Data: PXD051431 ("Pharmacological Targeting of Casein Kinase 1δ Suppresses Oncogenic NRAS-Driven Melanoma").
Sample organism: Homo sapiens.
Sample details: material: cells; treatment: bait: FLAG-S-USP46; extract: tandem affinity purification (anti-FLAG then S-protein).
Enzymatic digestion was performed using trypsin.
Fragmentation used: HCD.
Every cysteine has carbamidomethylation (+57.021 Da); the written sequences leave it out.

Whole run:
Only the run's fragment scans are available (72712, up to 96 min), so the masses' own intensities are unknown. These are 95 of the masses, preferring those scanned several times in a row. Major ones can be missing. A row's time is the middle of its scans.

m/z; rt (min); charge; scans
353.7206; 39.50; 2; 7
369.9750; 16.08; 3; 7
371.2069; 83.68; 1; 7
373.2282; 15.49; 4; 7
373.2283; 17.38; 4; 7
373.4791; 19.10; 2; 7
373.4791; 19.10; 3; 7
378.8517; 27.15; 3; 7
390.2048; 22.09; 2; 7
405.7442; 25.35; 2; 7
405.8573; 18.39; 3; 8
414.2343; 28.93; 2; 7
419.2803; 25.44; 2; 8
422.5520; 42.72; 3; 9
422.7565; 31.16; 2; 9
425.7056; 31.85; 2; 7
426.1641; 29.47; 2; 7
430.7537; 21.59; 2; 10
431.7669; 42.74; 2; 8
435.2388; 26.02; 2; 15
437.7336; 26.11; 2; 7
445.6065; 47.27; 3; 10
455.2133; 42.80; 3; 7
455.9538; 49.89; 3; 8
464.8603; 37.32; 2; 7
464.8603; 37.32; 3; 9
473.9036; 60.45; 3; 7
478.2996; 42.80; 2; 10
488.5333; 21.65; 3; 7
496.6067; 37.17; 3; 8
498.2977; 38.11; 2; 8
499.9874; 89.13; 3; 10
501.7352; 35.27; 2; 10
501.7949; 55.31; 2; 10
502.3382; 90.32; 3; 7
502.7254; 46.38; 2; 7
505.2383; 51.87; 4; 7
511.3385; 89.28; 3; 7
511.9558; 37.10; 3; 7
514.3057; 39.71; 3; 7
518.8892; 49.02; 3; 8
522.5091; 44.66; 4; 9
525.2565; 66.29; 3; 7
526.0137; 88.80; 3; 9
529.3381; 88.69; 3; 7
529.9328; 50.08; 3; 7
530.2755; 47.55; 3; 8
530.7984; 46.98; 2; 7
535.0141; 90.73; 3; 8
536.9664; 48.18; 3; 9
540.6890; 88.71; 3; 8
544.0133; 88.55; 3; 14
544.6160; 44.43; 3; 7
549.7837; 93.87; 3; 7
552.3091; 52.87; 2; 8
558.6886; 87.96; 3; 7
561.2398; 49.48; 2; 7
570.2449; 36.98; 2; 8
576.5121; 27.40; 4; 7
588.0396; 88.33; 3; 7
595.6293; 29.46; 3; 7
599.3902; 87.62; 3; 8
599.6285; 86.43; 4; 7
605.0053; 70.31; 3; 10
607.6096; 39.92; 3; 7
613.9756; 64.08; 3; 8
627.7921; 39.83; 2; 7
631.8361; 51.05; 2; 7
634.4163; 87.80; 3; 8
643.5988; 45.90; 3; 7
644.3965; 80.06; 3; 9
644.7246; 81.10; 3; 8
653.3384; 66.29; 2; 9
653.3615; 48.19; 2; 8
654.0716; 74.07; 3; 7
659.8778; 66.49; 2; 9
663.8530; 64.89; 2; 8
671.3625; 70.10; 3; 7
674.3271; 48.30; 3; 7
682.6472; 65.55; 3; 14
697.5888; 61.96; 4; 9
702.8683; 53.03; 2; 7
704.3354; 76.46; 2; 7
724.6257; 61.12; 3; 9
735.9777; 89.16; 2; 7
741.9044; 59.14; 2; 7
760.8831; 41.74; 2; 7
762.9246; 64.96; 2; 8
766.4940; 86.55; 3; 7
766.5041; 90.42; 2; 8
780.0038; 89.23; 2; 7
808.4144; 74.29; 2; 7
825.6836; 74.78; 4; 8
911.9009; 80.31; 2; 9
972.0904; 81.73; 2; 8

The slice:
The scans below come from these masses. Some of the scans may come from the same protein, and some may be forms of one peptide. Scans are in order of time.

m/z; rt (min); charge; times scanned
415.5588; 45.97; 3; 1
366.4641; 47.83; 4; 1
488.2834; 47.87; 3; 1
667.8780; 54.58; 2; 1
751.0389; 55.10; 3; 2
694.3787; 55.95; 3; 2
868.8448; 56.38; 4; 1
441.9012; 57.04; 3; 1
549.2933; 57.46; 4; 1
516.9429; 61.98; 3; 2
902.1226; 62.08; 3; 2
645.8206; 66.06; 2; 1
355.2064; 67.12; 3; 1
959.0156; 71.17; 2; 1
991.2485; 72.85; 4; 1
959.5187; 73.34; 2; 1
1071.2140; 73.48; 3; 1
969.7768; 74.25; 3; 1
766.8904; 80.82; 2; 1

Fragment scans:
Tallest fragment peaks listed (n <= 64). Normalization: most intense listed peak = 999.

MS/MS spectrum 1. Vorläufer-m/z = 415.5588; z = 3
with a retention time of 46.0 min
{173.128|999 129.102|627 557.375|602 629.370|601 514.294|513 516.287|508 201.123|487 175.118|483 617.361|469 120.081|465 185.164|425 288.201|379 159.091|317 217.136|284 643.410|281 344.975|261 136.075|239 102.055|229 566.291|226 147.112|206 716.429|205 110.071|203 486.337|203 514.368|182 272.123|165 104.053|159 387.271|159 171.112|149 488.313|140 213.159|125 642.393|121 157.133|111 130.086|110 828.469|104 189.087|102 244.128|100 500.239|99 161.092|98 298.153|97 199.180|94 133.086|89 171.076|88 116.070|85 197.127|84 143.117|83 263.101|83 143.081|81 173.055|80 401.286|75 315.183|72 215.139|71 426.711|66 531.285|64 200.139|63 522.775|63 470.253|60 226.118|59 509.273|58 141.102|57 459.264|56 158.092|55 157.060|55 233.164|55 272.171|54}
Fragment assignments: 173.128 a2; 514.294 y4; 201.123 b2; 175.118 y1; 288.201 y2; 159.091 immonium W; 102.055 immonium E; 566.291 y9 2+; 642.393 y5; 828.469 y6; 522.775 y8 2+; 470.253 y7-H2O 2+; 158.092 y1-NH3
Matches:
  LSSEWKPEIR	high, 99%
Source protein: Neural cell adhesion molecule 1 (NCAM1, P13591)

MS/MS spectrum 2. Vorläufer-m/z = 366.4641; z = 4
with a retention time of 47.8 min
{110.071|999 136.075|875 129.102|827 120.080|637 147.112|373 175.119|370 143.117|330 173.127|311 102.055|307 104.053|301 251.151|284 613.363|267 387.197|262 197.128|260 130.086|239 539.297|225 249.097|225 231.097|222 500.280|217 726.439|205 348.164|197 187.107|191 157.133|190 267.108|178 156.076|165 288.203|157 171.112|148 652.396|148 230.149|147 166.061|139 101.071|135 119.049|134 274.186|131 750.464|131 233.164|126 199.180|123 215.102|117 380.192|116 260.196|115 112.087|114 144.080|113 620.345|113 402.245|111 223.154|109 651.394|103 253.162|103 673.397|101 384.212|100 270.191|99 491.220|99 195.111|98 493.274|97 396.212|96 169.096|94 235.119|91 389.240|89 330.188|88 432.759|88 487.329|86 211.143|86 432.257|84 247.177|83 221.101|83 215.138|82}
Fragment assignments: 110.071 immonium H; 102.055 immonium E; 613.363 y5; 387.197 y3; 231.097 y2; 500.280 y4; 230.149 b2; 101.071 immonium Q; 112.087 immonium R-NH3; 432.759 y7 2+ M+1; 432.257 y7 2+
Matches:
  KTQLEHILLRPD	high, 98%
Source protein: DNA topoisomerase 2-alpha (TOP2A, P11388) (or a close relative)

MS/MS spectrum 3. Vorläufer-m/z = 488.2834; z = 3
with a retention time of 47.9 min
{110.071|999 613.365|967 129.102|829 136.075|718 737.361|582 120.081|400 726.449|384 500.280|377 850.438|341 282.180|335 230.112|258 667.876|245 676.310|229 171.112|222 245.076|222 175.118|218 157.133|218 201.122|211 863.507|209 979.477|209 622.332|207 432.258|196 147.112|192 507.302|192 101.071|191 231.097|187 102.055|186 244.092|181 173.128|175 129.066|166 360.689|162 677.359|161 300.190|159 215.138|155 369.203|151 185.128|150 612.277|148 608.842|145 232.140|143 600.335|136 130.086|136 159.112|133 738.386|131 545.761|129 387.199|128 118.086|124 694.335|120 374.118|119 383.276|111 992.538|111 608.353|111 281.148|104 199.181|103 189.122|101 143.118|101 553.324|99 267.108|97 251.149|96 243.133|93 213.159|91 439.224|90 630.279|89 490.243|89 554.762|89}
The same neutral mass as scan 2, at another charge and at about the same time. The peaks in common include scan 2's y2, y3, y4, y5 and y7 2+.
Fragment assignments: 110.071 immonium H; 613.365 y5; 726.449 y6; 500.280 y4; 667.876 y11 2+; 863.507 y7; 432.258 y7 2+; 101.071 immonium Q; 231.097 y2; 102.055 immonium E; 360.689 b6-NH3 2+; 369.203 b6 2+; 608.842 y10-NH3 2+; 600.335 b5; 387.199 y3; 383.276 internal LLR; 992.538 y8; 608.353 b10-NH3 2+; 553.324 y9 2+
Matches:
  KTQLEHILLRPD	high, 99%
Source protein: DNA topoisomerase 2-alpha (TOP2A, P11388) (or a close relative)

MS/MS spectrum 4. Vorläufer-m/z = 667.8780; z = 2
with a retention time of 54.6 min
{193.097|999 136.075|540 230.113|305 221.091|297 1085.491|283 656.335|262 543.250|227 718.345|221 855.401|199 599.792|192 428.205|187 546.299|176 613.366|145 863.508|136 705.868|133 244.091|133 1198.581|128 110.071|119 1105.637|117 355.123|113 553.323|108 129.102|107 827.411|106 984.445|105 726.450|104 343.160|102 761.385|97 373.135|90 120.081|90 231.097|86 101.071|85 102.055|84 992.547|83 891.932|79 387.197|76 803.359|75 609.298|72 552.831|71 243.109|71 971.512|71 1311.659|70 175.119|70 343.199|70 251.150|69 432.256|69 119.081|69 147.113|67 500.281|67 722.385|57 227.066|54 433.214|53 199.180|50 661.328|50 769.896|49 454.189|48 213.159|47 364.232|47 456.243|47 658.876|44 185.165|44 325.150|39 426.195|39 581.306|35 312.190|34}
Relative to scan 2, the neutral mass is about 128.09 Da lighter. The peaks in common include scan 2's y2, y3, y4, y5 and y7 2+.
Fragment assignments: 230.113 b2; 613.366 y5; 863.508 y7; 110.071 immonium H; 1105.637 y9; 553.323 y9 2+; 726.450 y6; 231.097 y2; 101.071 immonium Q; 102.055 immonium E; 992.547 y8; 387.197 y3; 609.298 b5; 552.831 b9 2+; 343.199 b3; 432.256 y7 2+; 500.281 y4; 722.385 b6; 364.232 internal HIL; 658.876 precursor-H2O 2+; 581.306 a5
Matches:
  TQLEHILLRPD	high, 99%
Source protein: DNA topoisomerase 2-alpha (TOP2A, P11388) (or a close relative)

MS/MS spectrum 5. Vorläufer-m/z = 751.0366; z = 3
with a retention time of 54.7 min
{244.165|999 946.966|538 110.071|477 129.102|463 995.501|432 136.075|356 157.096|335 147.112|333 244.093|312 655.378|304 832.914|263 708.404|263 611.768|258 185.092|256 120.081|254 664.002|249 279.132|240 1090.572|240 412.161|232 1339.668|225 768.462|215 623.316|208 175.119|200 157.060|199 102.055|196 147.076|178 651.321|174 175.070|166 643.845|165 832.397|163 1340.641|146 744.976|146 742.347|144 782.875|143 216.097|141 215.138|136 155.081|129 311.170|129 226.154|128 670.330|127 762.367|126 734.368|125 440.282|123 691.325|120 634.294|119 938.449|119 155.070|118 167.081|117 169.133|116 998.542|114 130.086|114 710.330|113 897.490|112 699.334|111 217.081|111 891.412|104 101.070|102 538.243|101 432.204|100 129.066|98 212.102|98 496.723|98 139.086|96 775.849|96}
Fragment assignments: 244.165 y2; 946.966 y17 2+; 110.071 immonium H; 129.102 y1-H2O; 995.501 y18 2+; 157.096 internal SP-CO; 147.112 y1; 244.093 b3-H2O; 655.378 y6; 185.092 internal SP; 120.081 immonium F; 664.002 y18 3+; 1339.668 y12; 768.462 y7; 157.060 b2-H2O; 102.055 immonium E; 147.076 a2; 651.321 internal PPATHF; 175.070 b2; 216.097 internal TN; 215.138 internal IT; 311.170 internal NPV; 226.154 y2-H2O; 670.330 y12 2+; 440.282 y4; 938.449 y17-NH3 2+; 167.081 internal SP-H2O; 998.542 y9; 130.086 y1-NH3; 897.490 y8; 212.102 internal NP
Matches:
  SSSPPATHFPDETEITNPVPK	high, 99%
Source protein: DNA topoisomerase 2-alpha (TOP2A, P11388)

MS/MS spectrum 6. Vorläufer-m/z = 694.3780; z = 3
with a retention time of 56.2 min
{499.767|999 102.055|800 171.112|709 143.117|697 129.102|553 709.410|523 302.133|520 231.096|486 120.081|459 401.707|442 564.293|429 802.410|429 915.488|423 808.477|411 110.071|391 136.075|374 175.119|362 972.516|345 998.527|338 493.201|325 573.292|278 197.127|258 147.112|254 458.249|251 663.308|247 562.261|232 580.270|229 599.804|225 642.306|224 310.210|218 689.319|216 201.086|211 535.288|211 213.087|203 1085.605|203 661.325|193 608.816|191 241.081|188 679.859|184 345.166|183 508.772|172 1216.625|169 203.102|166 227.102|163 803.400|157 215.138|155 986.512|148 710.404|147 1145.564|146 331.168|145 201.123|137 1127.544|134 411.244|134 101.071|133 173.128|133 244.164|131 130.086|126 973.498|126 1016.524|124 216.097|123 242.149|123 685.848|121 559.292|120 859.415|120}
Fragment assignments: nothing assigned
Matches: unknown

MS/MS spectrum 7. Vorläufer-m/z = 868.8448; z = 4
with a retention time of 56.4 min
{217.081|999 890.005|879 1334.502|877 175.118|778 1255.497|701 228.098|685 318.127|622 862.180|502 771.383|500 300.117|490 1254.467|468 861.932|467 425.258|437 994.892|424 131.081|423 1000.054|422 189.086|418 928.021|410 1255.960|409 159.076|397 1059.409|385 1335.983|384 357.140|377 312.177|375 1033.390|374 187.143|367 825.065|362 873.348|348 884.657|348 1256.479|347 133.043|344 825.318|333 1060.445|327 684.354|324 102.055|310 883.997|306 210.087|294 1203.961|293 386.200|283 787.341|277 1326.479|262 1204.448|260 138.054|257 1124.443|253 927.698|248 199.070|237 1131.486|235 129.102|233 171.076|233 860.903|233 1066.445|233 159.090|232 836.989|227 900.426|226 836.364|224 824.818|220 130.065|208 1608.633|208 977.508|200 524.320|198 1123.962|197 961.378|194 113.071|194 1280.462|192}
Fragment assignments: 217.081 internal SE; 890.005 y21 3+; 1334.502 y21 2+; 175.118 y1; 228.098 b3-H2O; 318.127 internal TSE; 771.383 y6; 300.117 internal TSE-H2O; 1254.467 y20 2+; 425.258 y3; 994.892 y16 2+; 131.081 a2; 189.086 internal TS; 159.076 b2; 1059.409 y17 2+; 357.140 b4-H2O; 312.177 y2; 1033.390 y25 3+; 873.348 y14 2+; 133.043 immonium C(cam); 1060.445 y8; 684.354 y5; 102.055 immonium E; 1203.961 y19 2+; 386.200 y6 2+; 787.341 b8-H2O; 927.698 y22 3+; 199.070 internal SE-H2O; 1131.486 y9; 171.076 internal TS-H2O; 1066.445 b10; 159.090 immonium W; 900.426 y7; 1608.633 y13; 524.320 y4; 1123.962 y18 2+; 961.378 y23 3+
Matches:
  GTSETDTICTCEEGWHCTSEACESCVLHR	high, 99%
Source protein: Tumor necrosis factor receptor superfamily member 5 (CD40, P25942)

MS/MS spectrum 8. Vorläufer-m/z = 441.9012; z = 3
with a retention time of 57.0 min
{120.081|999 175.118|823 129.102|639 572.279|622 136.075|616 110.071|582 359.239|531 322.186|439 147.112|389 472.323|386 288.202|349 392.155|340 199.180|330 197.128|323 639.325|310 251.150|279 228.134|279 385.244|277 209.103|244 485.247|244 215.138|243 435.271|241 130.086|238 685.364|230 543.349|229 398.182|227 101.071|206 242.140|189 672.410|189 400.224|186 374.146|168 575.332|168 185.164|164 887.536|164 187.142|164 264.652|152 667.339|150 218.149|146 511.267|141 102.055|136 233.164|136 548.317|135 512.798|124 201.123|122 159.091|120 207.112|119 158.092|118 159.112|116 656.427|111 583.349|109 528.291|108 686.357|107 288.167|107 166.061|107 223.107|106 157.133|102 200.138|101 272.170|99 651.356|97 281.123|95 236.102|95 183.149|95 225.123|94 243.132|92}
Fragment assignments: 120.081 immonium F; 175.118 y1; 572.279 y4; 136.075 immonium Y; 110.071 immonium H; 322.186 y2; 639.325 b5; 251.150 b2; 485.247 y3; 685.364 y5; 398.182 b3; 101.071 immonium Q; 511.267 b4; 158.092 y1-NH3
Matches:
  LHM[Oxidation]LQISYFR	high, 99%
Source protein: Endothelial protein C receptor (PROCR, Q9UNN8)

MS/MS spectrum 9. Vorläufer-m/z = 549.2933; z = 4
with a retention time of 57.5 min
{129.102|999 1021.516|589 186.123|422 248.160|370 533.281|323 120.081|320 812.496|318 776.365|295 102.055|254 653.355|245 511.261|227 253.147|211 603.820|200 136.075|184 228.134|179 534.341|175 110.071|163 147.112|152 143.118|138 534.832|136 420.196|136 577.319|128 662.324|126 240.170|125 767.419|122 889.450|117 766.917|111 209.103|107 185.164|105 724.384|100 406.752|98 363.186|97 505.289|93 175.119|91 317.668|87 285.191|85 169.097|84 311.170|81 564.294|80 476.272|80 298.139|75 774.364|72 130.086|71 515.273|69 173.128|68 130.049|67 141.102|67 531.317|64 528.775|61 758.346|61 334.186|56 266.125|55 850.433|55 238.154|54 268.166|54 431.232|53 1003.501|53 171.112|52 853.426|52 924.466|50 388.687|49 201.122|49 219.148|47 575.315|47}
Fragment assignments: 129.102 y1-H2O; 1021.516 y9; 186.123 internal GK; 248.160 y2; 533.281 b6; 120.081 immonium F; 776.365 b9; 102.055 immonium E; 653.355 y12 2+; 511.261 y9 2+; 603.820 y11 2+; 228.134 internal GGL; 110.071 immonium H; 147.112 y1; 143.118 internal GL-CO; 420.196 b5; 577.319 y5; 662.324 b7; 767.419 y15 2+ M+1; 889.450 b10; 766.917 y15 2+; 209.103 b2; 724.384 y6; 363.186 y3; 505.289 a6; 285.191 internal VGK; 169.097 internal PA; 476.272 y4; 298.139 internal PAE; 130.086 y1-NH3; 515.273 b6-H2O; 141.102 internal PA-CO; 266.125 b3; 268.166 internal PGL; 1003.501 y9-H2O; 171.112 internal GL; 853.426 y7; 924.466 y8; 388.687 b9 2+; 575.315 y10 2+
Matches:
  AHGPGLEGGLVGKPAEFTIDTK	high, 99%
Source protein: Filamin-B (FLNB, O75369)

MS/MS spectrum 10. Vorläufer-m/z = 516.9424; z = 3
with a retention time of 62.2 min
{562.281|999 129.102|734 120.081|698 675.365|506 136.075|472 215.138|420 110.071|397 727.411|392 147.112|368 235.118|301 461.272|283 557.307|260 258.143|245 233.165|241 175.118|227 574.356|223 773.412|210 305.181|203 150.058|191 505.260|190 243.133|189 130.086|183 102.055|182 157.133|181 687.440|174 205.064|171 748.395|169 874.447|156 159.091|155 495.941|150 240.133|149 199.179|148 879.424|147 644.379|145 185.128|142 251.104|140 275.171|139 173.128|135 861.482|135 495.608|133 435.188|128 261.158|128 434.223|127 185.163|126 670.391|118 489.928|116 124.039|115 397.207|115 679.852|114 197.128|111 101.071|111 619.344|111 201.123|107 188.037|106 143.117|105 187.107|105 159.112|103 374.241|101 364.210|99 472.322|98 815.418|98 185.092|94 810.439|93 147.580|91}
Fragment assignments: 562.281 y6; 129.102 y1-H2O; 675.365 y7; 727.411 b6; 147.112 y1; 557.307 b4; 258.143 b2; 305.181 y3; 505.260 y5; 130.086 y1-NH3; 102.055 immonium E; 874.447 b7; 159.091 immonium W; 495.941 precursor-CH4SO 3+ M+1; 240.133 b2-H2O; 879.424 y9; 495.608 precursor-CH4SO 3+; 434.223 y4; 670.391 b5; 201.123 y2-NH3; 364.210 b6 2+; 815.418 y9-CH4SO
Matches:
  KEWLLGM[Oxidation]LGAESAK	high, 99%
Source protein: DNA topoisomerase 2-alpha (TOP2A, P11388)

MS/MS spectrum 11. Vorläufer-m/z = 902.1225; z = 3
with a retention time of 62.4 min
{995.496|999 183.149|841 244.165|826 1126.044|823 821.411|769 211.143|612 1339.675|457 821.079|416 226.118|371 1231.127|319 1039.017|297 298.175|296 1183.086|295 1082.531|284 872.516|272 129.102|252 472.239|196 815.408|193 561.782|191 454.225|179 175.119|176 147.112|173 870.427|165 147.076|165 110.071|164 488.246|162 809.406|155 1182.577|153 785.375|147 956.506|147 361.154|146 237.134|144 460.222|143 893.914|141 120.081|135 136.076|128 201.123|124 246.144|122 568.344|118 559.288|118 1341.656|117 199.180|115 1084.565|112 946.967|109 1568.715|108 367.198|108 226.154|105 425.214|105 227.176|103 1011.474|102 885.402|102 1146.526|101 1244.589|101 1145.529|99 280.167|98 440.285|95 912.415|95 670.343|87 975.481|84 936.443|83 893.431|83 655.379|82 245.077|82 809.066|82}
Relative to scan 5, this peptide measures about 453.26 Da heavier. The peaks in common include scan 5's y1, y2, y4, y6, y12, y12 2+, y17 2+ and y18 2+.
Fragment assignments: 995.496 y18 2+; 244.165 y2; 1126.044 y21 2+; 821.411 y23 3+ M+1; 1339.675 y12; 821.079 y23 3+; 226.118 b3-H2O; 1231.127 y23 2+; 1039.017 y19 2+; 298.175 internal PLS; 1183.086 y22 2+ M+1; 1082.531 y20 2+; 129.102 y1-H2O; 472.239 internal PLSSS; 147.112 y1; 110.071 immonium H; 1182.577 y22 2+; 120.081 immonium F; 946.967 y17 2+; 367.198 internal PPAT; 226.154 y2-H2O; 280.167 internal PLS-H2O; 440.285 y4; 670.343 y12 2+; 655.379 y6
Matches:
  GSVPLSSSPPATHFPDETEITNPVPK	fairly high, 90%
Source protein: DNA topoisomerase 2-alpha (TOP2A, P11388)

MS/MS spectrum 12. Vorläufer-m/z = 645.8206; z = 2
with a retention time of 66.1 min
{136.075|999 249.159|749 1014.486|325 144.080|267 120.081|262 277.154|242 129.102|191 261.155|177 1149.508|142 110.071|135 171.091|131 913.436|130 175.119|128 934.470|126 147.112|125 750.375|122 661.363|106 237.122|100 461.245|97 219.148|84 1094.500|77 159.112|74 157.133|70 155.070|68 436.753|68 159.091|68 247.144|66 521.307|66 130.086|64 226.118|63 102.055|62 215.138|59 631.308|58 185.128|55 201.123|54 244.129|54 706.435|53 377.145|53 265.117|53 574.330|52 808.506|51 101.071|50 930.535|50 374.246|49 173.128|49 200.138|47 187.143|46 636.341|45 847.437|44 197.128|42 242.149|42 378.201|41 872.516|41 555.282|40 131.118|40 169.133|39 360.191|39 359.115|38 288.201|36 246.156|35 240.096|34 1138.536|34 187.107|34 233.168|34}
Fragment assignments: 136.075 immonium Y; 249.159 a2; 1014.486 y8; 120.081 immonium F; 277.154 b2; 129.102 y1-H2O; 261.155 y2; 913.436 y7; 147.112 y1; 750.375 y6; 237.122 internal TY-CO; 521.307 y4; 130.086 y1-NH3; 215.138 internal LT; 244.129 y2-NH3; 377.145 internal NDF; 265.117 internal TY; 187.143 internal LT-CO; 197.128 internal LT-H2O; 378.201 b3; 555.282 y9-H2O 2+; 360.191 b3-H2O
Matches:
  YLTYNDFINK	high, 99%
Source protein: DNA topoisomerase 2-alpha (TOP2A, P11388)

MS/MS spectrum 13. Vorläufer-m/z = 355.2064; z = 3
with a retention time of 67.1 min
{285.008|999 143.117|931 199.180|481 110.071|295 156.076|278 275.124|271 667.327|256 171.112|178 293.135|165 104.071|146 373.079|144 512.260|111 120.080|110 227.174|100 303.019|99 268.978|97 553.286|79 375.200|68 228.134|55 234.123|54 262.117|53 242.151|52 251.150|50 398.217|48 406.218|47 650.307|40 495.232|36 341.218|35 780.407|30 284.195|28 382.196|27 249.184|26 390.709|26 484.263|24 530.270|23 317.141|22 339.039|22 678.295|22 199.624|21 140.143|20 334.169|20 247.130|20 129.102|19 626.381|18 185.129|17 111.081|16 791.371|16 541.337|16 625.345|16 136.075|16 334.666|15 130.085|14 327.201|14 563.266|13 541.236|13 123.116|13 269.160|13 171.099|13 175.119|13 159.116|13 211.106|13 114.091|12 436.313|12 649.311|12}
Fragment assignments: 143.117 a2; 199.180 internal LL-CO; 110.071 immonium H; 156.076 y1; 275.124 y2-H2O; 667.327 y5; 171.112 b2; 293.135 y2; 512.260 internal NFIH; 120.080 immonium F; 227.174 internal LL; 553.286 y4; 375.200 internal INF; 228.134 internal IN; 234.123 internal NF-CO; 262.117 internal NF; 251.150 internal IH; 398.217 internal FIH; 406.218 y3; 650.307 y5-NH3; 341.218 internal LIN; 780.407 y6; 284.195 b3; 382.196 y6-NH3 2+; 390.709 y6 2+; 334.169 y5 2+
Matches:
  GLLINFIHH	high, 99%
Source protein: DNA topoisomerase 2-alpha (TOP2A, P11388) (or a close relative)

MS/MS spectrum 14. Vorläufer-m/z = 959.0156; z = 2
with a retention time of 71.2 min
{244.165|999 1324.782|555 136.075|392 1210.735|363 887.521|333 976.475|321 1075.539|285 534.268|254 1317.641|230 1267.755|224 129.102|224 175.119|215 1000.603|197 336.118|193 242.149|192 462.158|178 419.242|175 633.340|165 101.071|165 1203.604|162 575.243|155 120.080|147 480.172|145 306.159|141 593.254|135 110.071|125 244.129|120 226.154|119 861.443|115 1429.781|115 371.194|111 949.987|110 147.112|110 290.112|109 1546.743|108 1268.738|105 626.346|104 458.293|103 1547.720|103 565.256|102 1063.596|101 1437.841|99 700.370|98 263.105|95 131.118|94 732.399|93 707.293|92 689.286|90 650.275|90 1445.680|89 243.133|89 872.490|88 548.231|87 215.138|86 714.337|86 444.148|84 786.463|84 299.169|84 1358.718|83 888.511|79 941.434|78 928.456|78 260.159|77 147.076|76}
Fragment assignments: 244.165 y2; 1324.782 y13; 136.075 immonium Y; 1210.735 y11; 887.521 y8; 1267.755 y12; 129.102 y1-H2O; 1000.603 y9; 336.118 internal YGD; 462.158 b5-H2O; 101.071 immonium Q; 575.243 b6-H2O; 480.172 b5; 593.254 b6; 226.154 y2-H2O; 147.112 y1; 290.112 b3-H2O; 458.293 y4; 565.256 a6; 1437.841 y14; 707.293 b8; 689.286 b8-H2O; 650.275 b7; 215.138 internal IT; 786.463 y7
Matches:
  GSYGDLGGPIITTQVTIPK	high, 99%
Source protein: Heterogeneous nuclear ribonucleoprotein K (HNRNPK, P61978)

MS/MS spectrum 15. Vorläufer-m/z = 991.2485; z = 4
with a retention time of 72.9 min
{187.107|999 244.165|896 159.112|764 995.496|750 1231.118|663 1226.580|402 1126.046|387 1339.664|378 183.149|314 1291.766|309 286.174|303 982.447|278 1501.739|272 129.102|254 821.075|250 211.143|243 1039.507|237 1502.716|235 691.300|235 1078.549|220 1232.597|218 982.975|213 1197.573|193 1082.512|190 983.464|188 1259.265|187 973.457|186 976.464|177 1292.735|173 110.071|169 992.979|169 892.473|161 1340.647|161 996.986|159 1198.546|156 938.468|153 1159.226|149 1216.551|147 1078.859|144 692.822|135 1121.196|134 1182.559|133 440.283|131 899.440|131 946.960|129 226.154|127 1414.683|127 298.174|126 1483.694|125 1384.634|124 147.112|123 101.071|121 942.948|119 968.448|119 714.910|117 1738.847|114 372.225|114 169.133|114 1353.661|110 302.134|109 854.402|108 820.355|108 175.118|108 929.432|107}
Relative to scan 11, this peptide measures about 1257.62 Da heavier. Shared peaks include that scan's y4, y12, y17 2+, y18 2+, y20 2+, y21 2+, y23 2+ and y23 3+.
Fragment assignments: 187.107 b2; 244.165 y2; 159.112 a2; 995.496 y18 2+; 1231.118 y23 2+; 1126.046 y21 2+; 1339.664 y12; 183.149 internal PL-CO; 286.174 b3; 1501.739 b15; 129.102 y1-H2O; 821.075 y23 3+; 211.143 internal PL; 1082.512 y20 2+; 1259.265 y36 3+; 110.071 immonium H; 938.468 y17-NH3 2+; 692.822 b14-H2O 2+; 1121.196 y32 3+; 440.283 y4; 946.960 y17 2+; 226.154 y2-H2O; 298.174 internal PLS; 1483.694 b15-H2O; 1384.634 b14-H2O; 147.112 y1; 372.225 internal VKGS; 302.134 internal VSD; 854.402 y15-NH3 2+
Matches:
  SVVSDLEADDVKGSVPLSSSPPATHFPDETEITNPVPK	fairly high, 90%
Source protein: DNA topoisomerase 2-alpha (TOP2A, P11388)

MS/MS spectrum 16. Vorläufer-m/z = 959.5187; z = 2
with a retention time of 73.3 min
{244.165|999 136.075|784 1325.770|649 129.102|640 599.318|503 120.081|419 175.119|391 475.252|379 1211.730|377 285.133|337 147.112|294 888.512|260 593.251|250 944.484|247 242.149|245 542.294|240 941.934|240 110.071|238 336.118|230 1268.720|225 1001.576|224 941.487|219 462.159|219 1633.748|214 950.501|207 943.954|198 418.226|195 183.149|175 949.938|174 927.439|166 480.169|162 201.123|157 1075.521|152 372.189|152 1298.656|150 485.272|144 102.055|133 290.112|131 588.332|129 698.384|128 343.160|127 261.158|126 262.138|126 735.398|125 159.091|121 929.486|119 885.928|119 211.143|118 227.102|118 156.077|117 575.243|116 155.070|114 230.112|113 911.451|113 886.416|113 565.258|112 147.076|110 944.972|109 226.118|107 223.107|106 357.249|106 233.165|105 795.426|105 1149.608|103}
Compared with scan 14, this peptide measures about 1.01 Da heavier. The peaks in common include that scan's b5, b6, y1 and y2. Shifted by that mass: scan 14's y8 to 888.512, y11 to 1211.730, y13 to 1325.770.
Fragment assignments: 244.165 y2; 136.075 immonium Y; 1325.770 y13; 129.102 y1-H2O; 1211.730 y11; 147.112 y1; 888.512 y8; 593.251 b6; 336.118 internal YGD; 1001.576 y9; 462.159 b5-H2O; 950.501 precursor-H2O 2+; 480.169 b5; 290.112 b3-H2O; 343.160 internal GDLG; 575.243 b6-H2O; 565.258 a6; 357.249 y3
Matches:
  GSYGDLGGPIITTQ[Deamidated]VTIPK	fairly high, 85%
  anything else	very low, 15%
Source protein: Heterogeneous nuclear ribonucleoprotein K (HNRNPK, P61978)

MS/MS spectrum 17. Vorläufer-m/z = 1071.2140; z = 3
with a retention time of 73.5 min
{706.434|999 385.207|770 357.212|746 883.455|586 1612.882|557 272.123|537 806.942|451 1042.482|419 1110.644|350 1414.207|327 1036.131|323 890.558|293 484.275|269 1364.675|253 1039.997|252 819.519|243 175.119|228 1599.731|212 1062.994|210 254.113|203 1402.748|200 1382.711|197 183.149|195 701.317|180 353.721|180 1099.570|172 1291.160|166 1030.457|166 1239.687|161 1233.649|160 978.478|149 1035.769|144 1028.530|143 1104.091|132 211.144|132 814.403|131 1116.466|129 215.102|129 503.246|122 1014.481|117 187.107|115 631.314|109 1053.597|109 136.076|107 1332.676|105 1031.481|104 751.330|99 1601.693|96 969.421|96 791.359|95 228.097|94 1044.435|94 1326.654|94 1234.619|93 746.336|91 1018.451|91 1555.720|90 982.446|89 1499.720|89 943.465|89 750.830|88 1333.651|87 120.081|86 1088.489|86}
Fragment assignments: 706.434 y6; 1612.882 y14; 272.123 internal DGV; 806.942 y14 2+; 1110.644 y10; 890.558 y8; 819.519 y7; 175.119 y1; 1402.748 y12; 353.721 y6 2+; 1239.687 y11; 503.246 internal PIYE; 136.076 immonium Y
Matches:
  TTGIVM[Oxidation]DSGDGVTHIVPIYEGYALPHAILR	fairly high, 90%
Source protein: Beta-actin-like protein 2 (ACTBL2, Q562R1)

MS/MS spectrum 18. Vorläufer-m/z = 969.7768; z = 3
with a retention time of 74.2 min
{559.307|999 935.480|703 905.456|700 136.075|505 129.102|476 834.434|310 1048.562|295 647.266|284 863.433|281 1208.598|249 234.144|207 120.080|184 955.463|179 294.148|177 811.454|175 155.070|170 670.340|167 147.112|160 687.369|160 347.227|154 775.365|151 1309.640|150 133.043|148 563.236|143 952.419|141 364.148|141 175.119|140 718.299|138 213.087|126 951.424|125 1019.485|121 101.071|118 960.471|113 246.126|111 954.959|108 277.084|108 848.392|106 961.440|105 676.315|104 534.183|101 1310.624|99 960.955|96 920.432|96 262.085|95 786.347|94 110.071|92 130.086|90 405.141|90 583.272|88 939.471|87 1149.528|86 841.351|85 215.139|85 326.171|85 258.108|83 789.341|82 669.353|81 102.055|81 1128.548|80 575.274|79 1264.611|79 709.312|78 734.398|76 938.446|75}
Fragment assignments: 559.307 y5; 935.480 y8; 136.075 immonium Y; 129.102 y1-H2O; 834.434 y7; 1048.562 y9; 647.266 b6; 1208.598 y10; 234.144 y2; 120.080 immonium F; 670.340 y6-NH3; 147.112 y1; 687.369 y6; 347.227 y3; 775.365 b7; 1309.640 y11; 133.043 immonium C(cam); 718.299 b13 2+; 213.087 internal PD; 1019.485 b9; 101.071 a2; 277.084 internal EM[Oxidation]; 534.183 b5; 262.085 internal TC; 130.086 y1-NH3; 405.141 b4; 583.272 b6-CH4SO; 841.351 b15-H2O 2+; 215.139 internal IT; 326.171 internal PDL; 258.108 b3; 669.353 y6-H2O; 102.055 immonium E
Matches:
  AGEM[Oxidation]ELKPFN[Deamidated]GEDYTCITFQPDLSK	medium, 80%
  AGEM[Oxidation]ELKPFNGEDYTCITFQPDLSK via the M+1 peak	very low, 10%
Either deamidation, or the instrument picked a heavier isotope.
Source protein: DNA topoisomerase 2-alpha (TOP2A, P11388)

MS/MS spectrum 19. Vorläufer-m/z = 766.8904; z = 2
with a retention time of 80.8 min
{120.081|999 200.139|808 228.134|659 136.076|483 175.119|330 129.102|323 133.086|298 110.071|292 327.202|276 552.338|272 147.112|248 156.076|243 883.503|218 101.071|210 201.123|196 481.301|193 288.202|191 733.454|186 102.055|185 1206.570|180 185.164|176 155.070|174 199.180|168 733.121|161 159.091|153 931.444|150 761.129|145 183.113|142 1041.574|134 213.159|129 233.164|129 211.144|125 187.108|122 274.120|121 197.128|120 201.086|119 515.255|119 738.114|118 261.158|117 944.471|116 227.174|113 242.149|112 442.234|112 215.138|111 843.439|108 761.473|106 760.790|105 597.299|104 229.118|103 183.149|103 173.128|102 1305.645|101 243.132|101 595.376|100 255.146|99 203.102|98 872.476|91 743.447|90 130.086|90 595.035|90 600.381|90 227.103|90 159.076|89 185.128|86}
Fragment assignments: 120.081 immonium F; 200.139 a2; 228.134 b2; 110.071 immonium H; 327.202 b3; 156.076 y1; 102.055 immonium E; 1206.570 y10; 944.471 y8; 442.234 b4; 843.439 y7; 597.299 y5; 1305.645 y11; 255.146 y2
Matches:
  NLVDFTFVENVVH	high, 99%
Source protein: Sterol-4-alpha-carboxylate 3-dehydrogenase, decarboxylating (NSDHL, Q15738)

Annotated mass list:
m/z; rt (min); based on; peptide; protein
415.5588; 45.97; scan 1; LSSEWKPEIR; NCAM1
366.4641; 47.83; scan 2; KTQLEHILLRPD; TOP2A (or a close relative)
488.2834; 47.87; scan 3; KTQLEHILLRPD; TOP2A (or a close relative)
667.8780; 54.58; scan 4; TQLEHILLRPD; TOP2A (or a close relative)
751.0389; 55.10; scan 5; SSSPPATHFPDETEITNPVPK; TOP2A
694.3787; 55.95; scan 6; unlabelled; -
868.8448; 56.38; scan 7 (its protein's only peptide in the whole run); GTSETDTICTCEEGWHCTSEACESCVLHR; CD40 (rests on one peptide)
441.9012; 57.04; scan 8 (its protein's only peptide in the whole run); LHM[Oxidation]LQISYFR; PROCR (rests on one peptide)
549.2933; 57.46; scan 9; AHGPGLEGGLVGKPAEFTIDTK; FLNB
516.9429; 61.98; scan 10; KEWLLGM[Oxidation]LGAESAK; TOP2A
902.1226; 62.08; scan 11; GSVPLSSSPPATHFPDETEITNPVPK; TOP2A
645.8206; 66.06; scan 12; YLTYNDFINK; TOP2A
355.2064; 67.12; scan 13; GLLINFIHH; TOP2A (or a close relative)
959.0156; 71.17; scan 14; GSYGDLGGPIITTQVTIPK; HNRNPK
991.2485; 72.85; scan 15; SVVSDLEADDVKGSVPLSSSPPATHFPDETEITNPVPK; TOP2A
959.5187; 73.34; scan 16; GSYGDLGGPIITTQ[Deamidated]VTIPK; HNRNPK
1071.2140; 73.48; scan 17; TTGIVM[Oxidation]DSGDGVTHIVPIYEGYALPHAILR; ACTBL2
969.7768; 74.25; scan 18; AGEM[Oxidation]ELKPFN[Deamidated]GEDYTCITFQPDLSK (uncertain); TOP2A
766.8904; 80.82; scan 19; NLVDFTFVENVVH; NSDHL

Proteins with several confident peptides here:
- Scans 2, 3, 4, 5, 10, 11, 12, 13, 15 and 18: 9 peptides of DNA topoisomerase 2-alpha (TOP2A, P11388). These scans cover residues 37-48, 201-225, 551-559, 692-701, 1034-1047 and 1374-1411 of its 1531 residues. 3 of the peptides could also come from a close relative.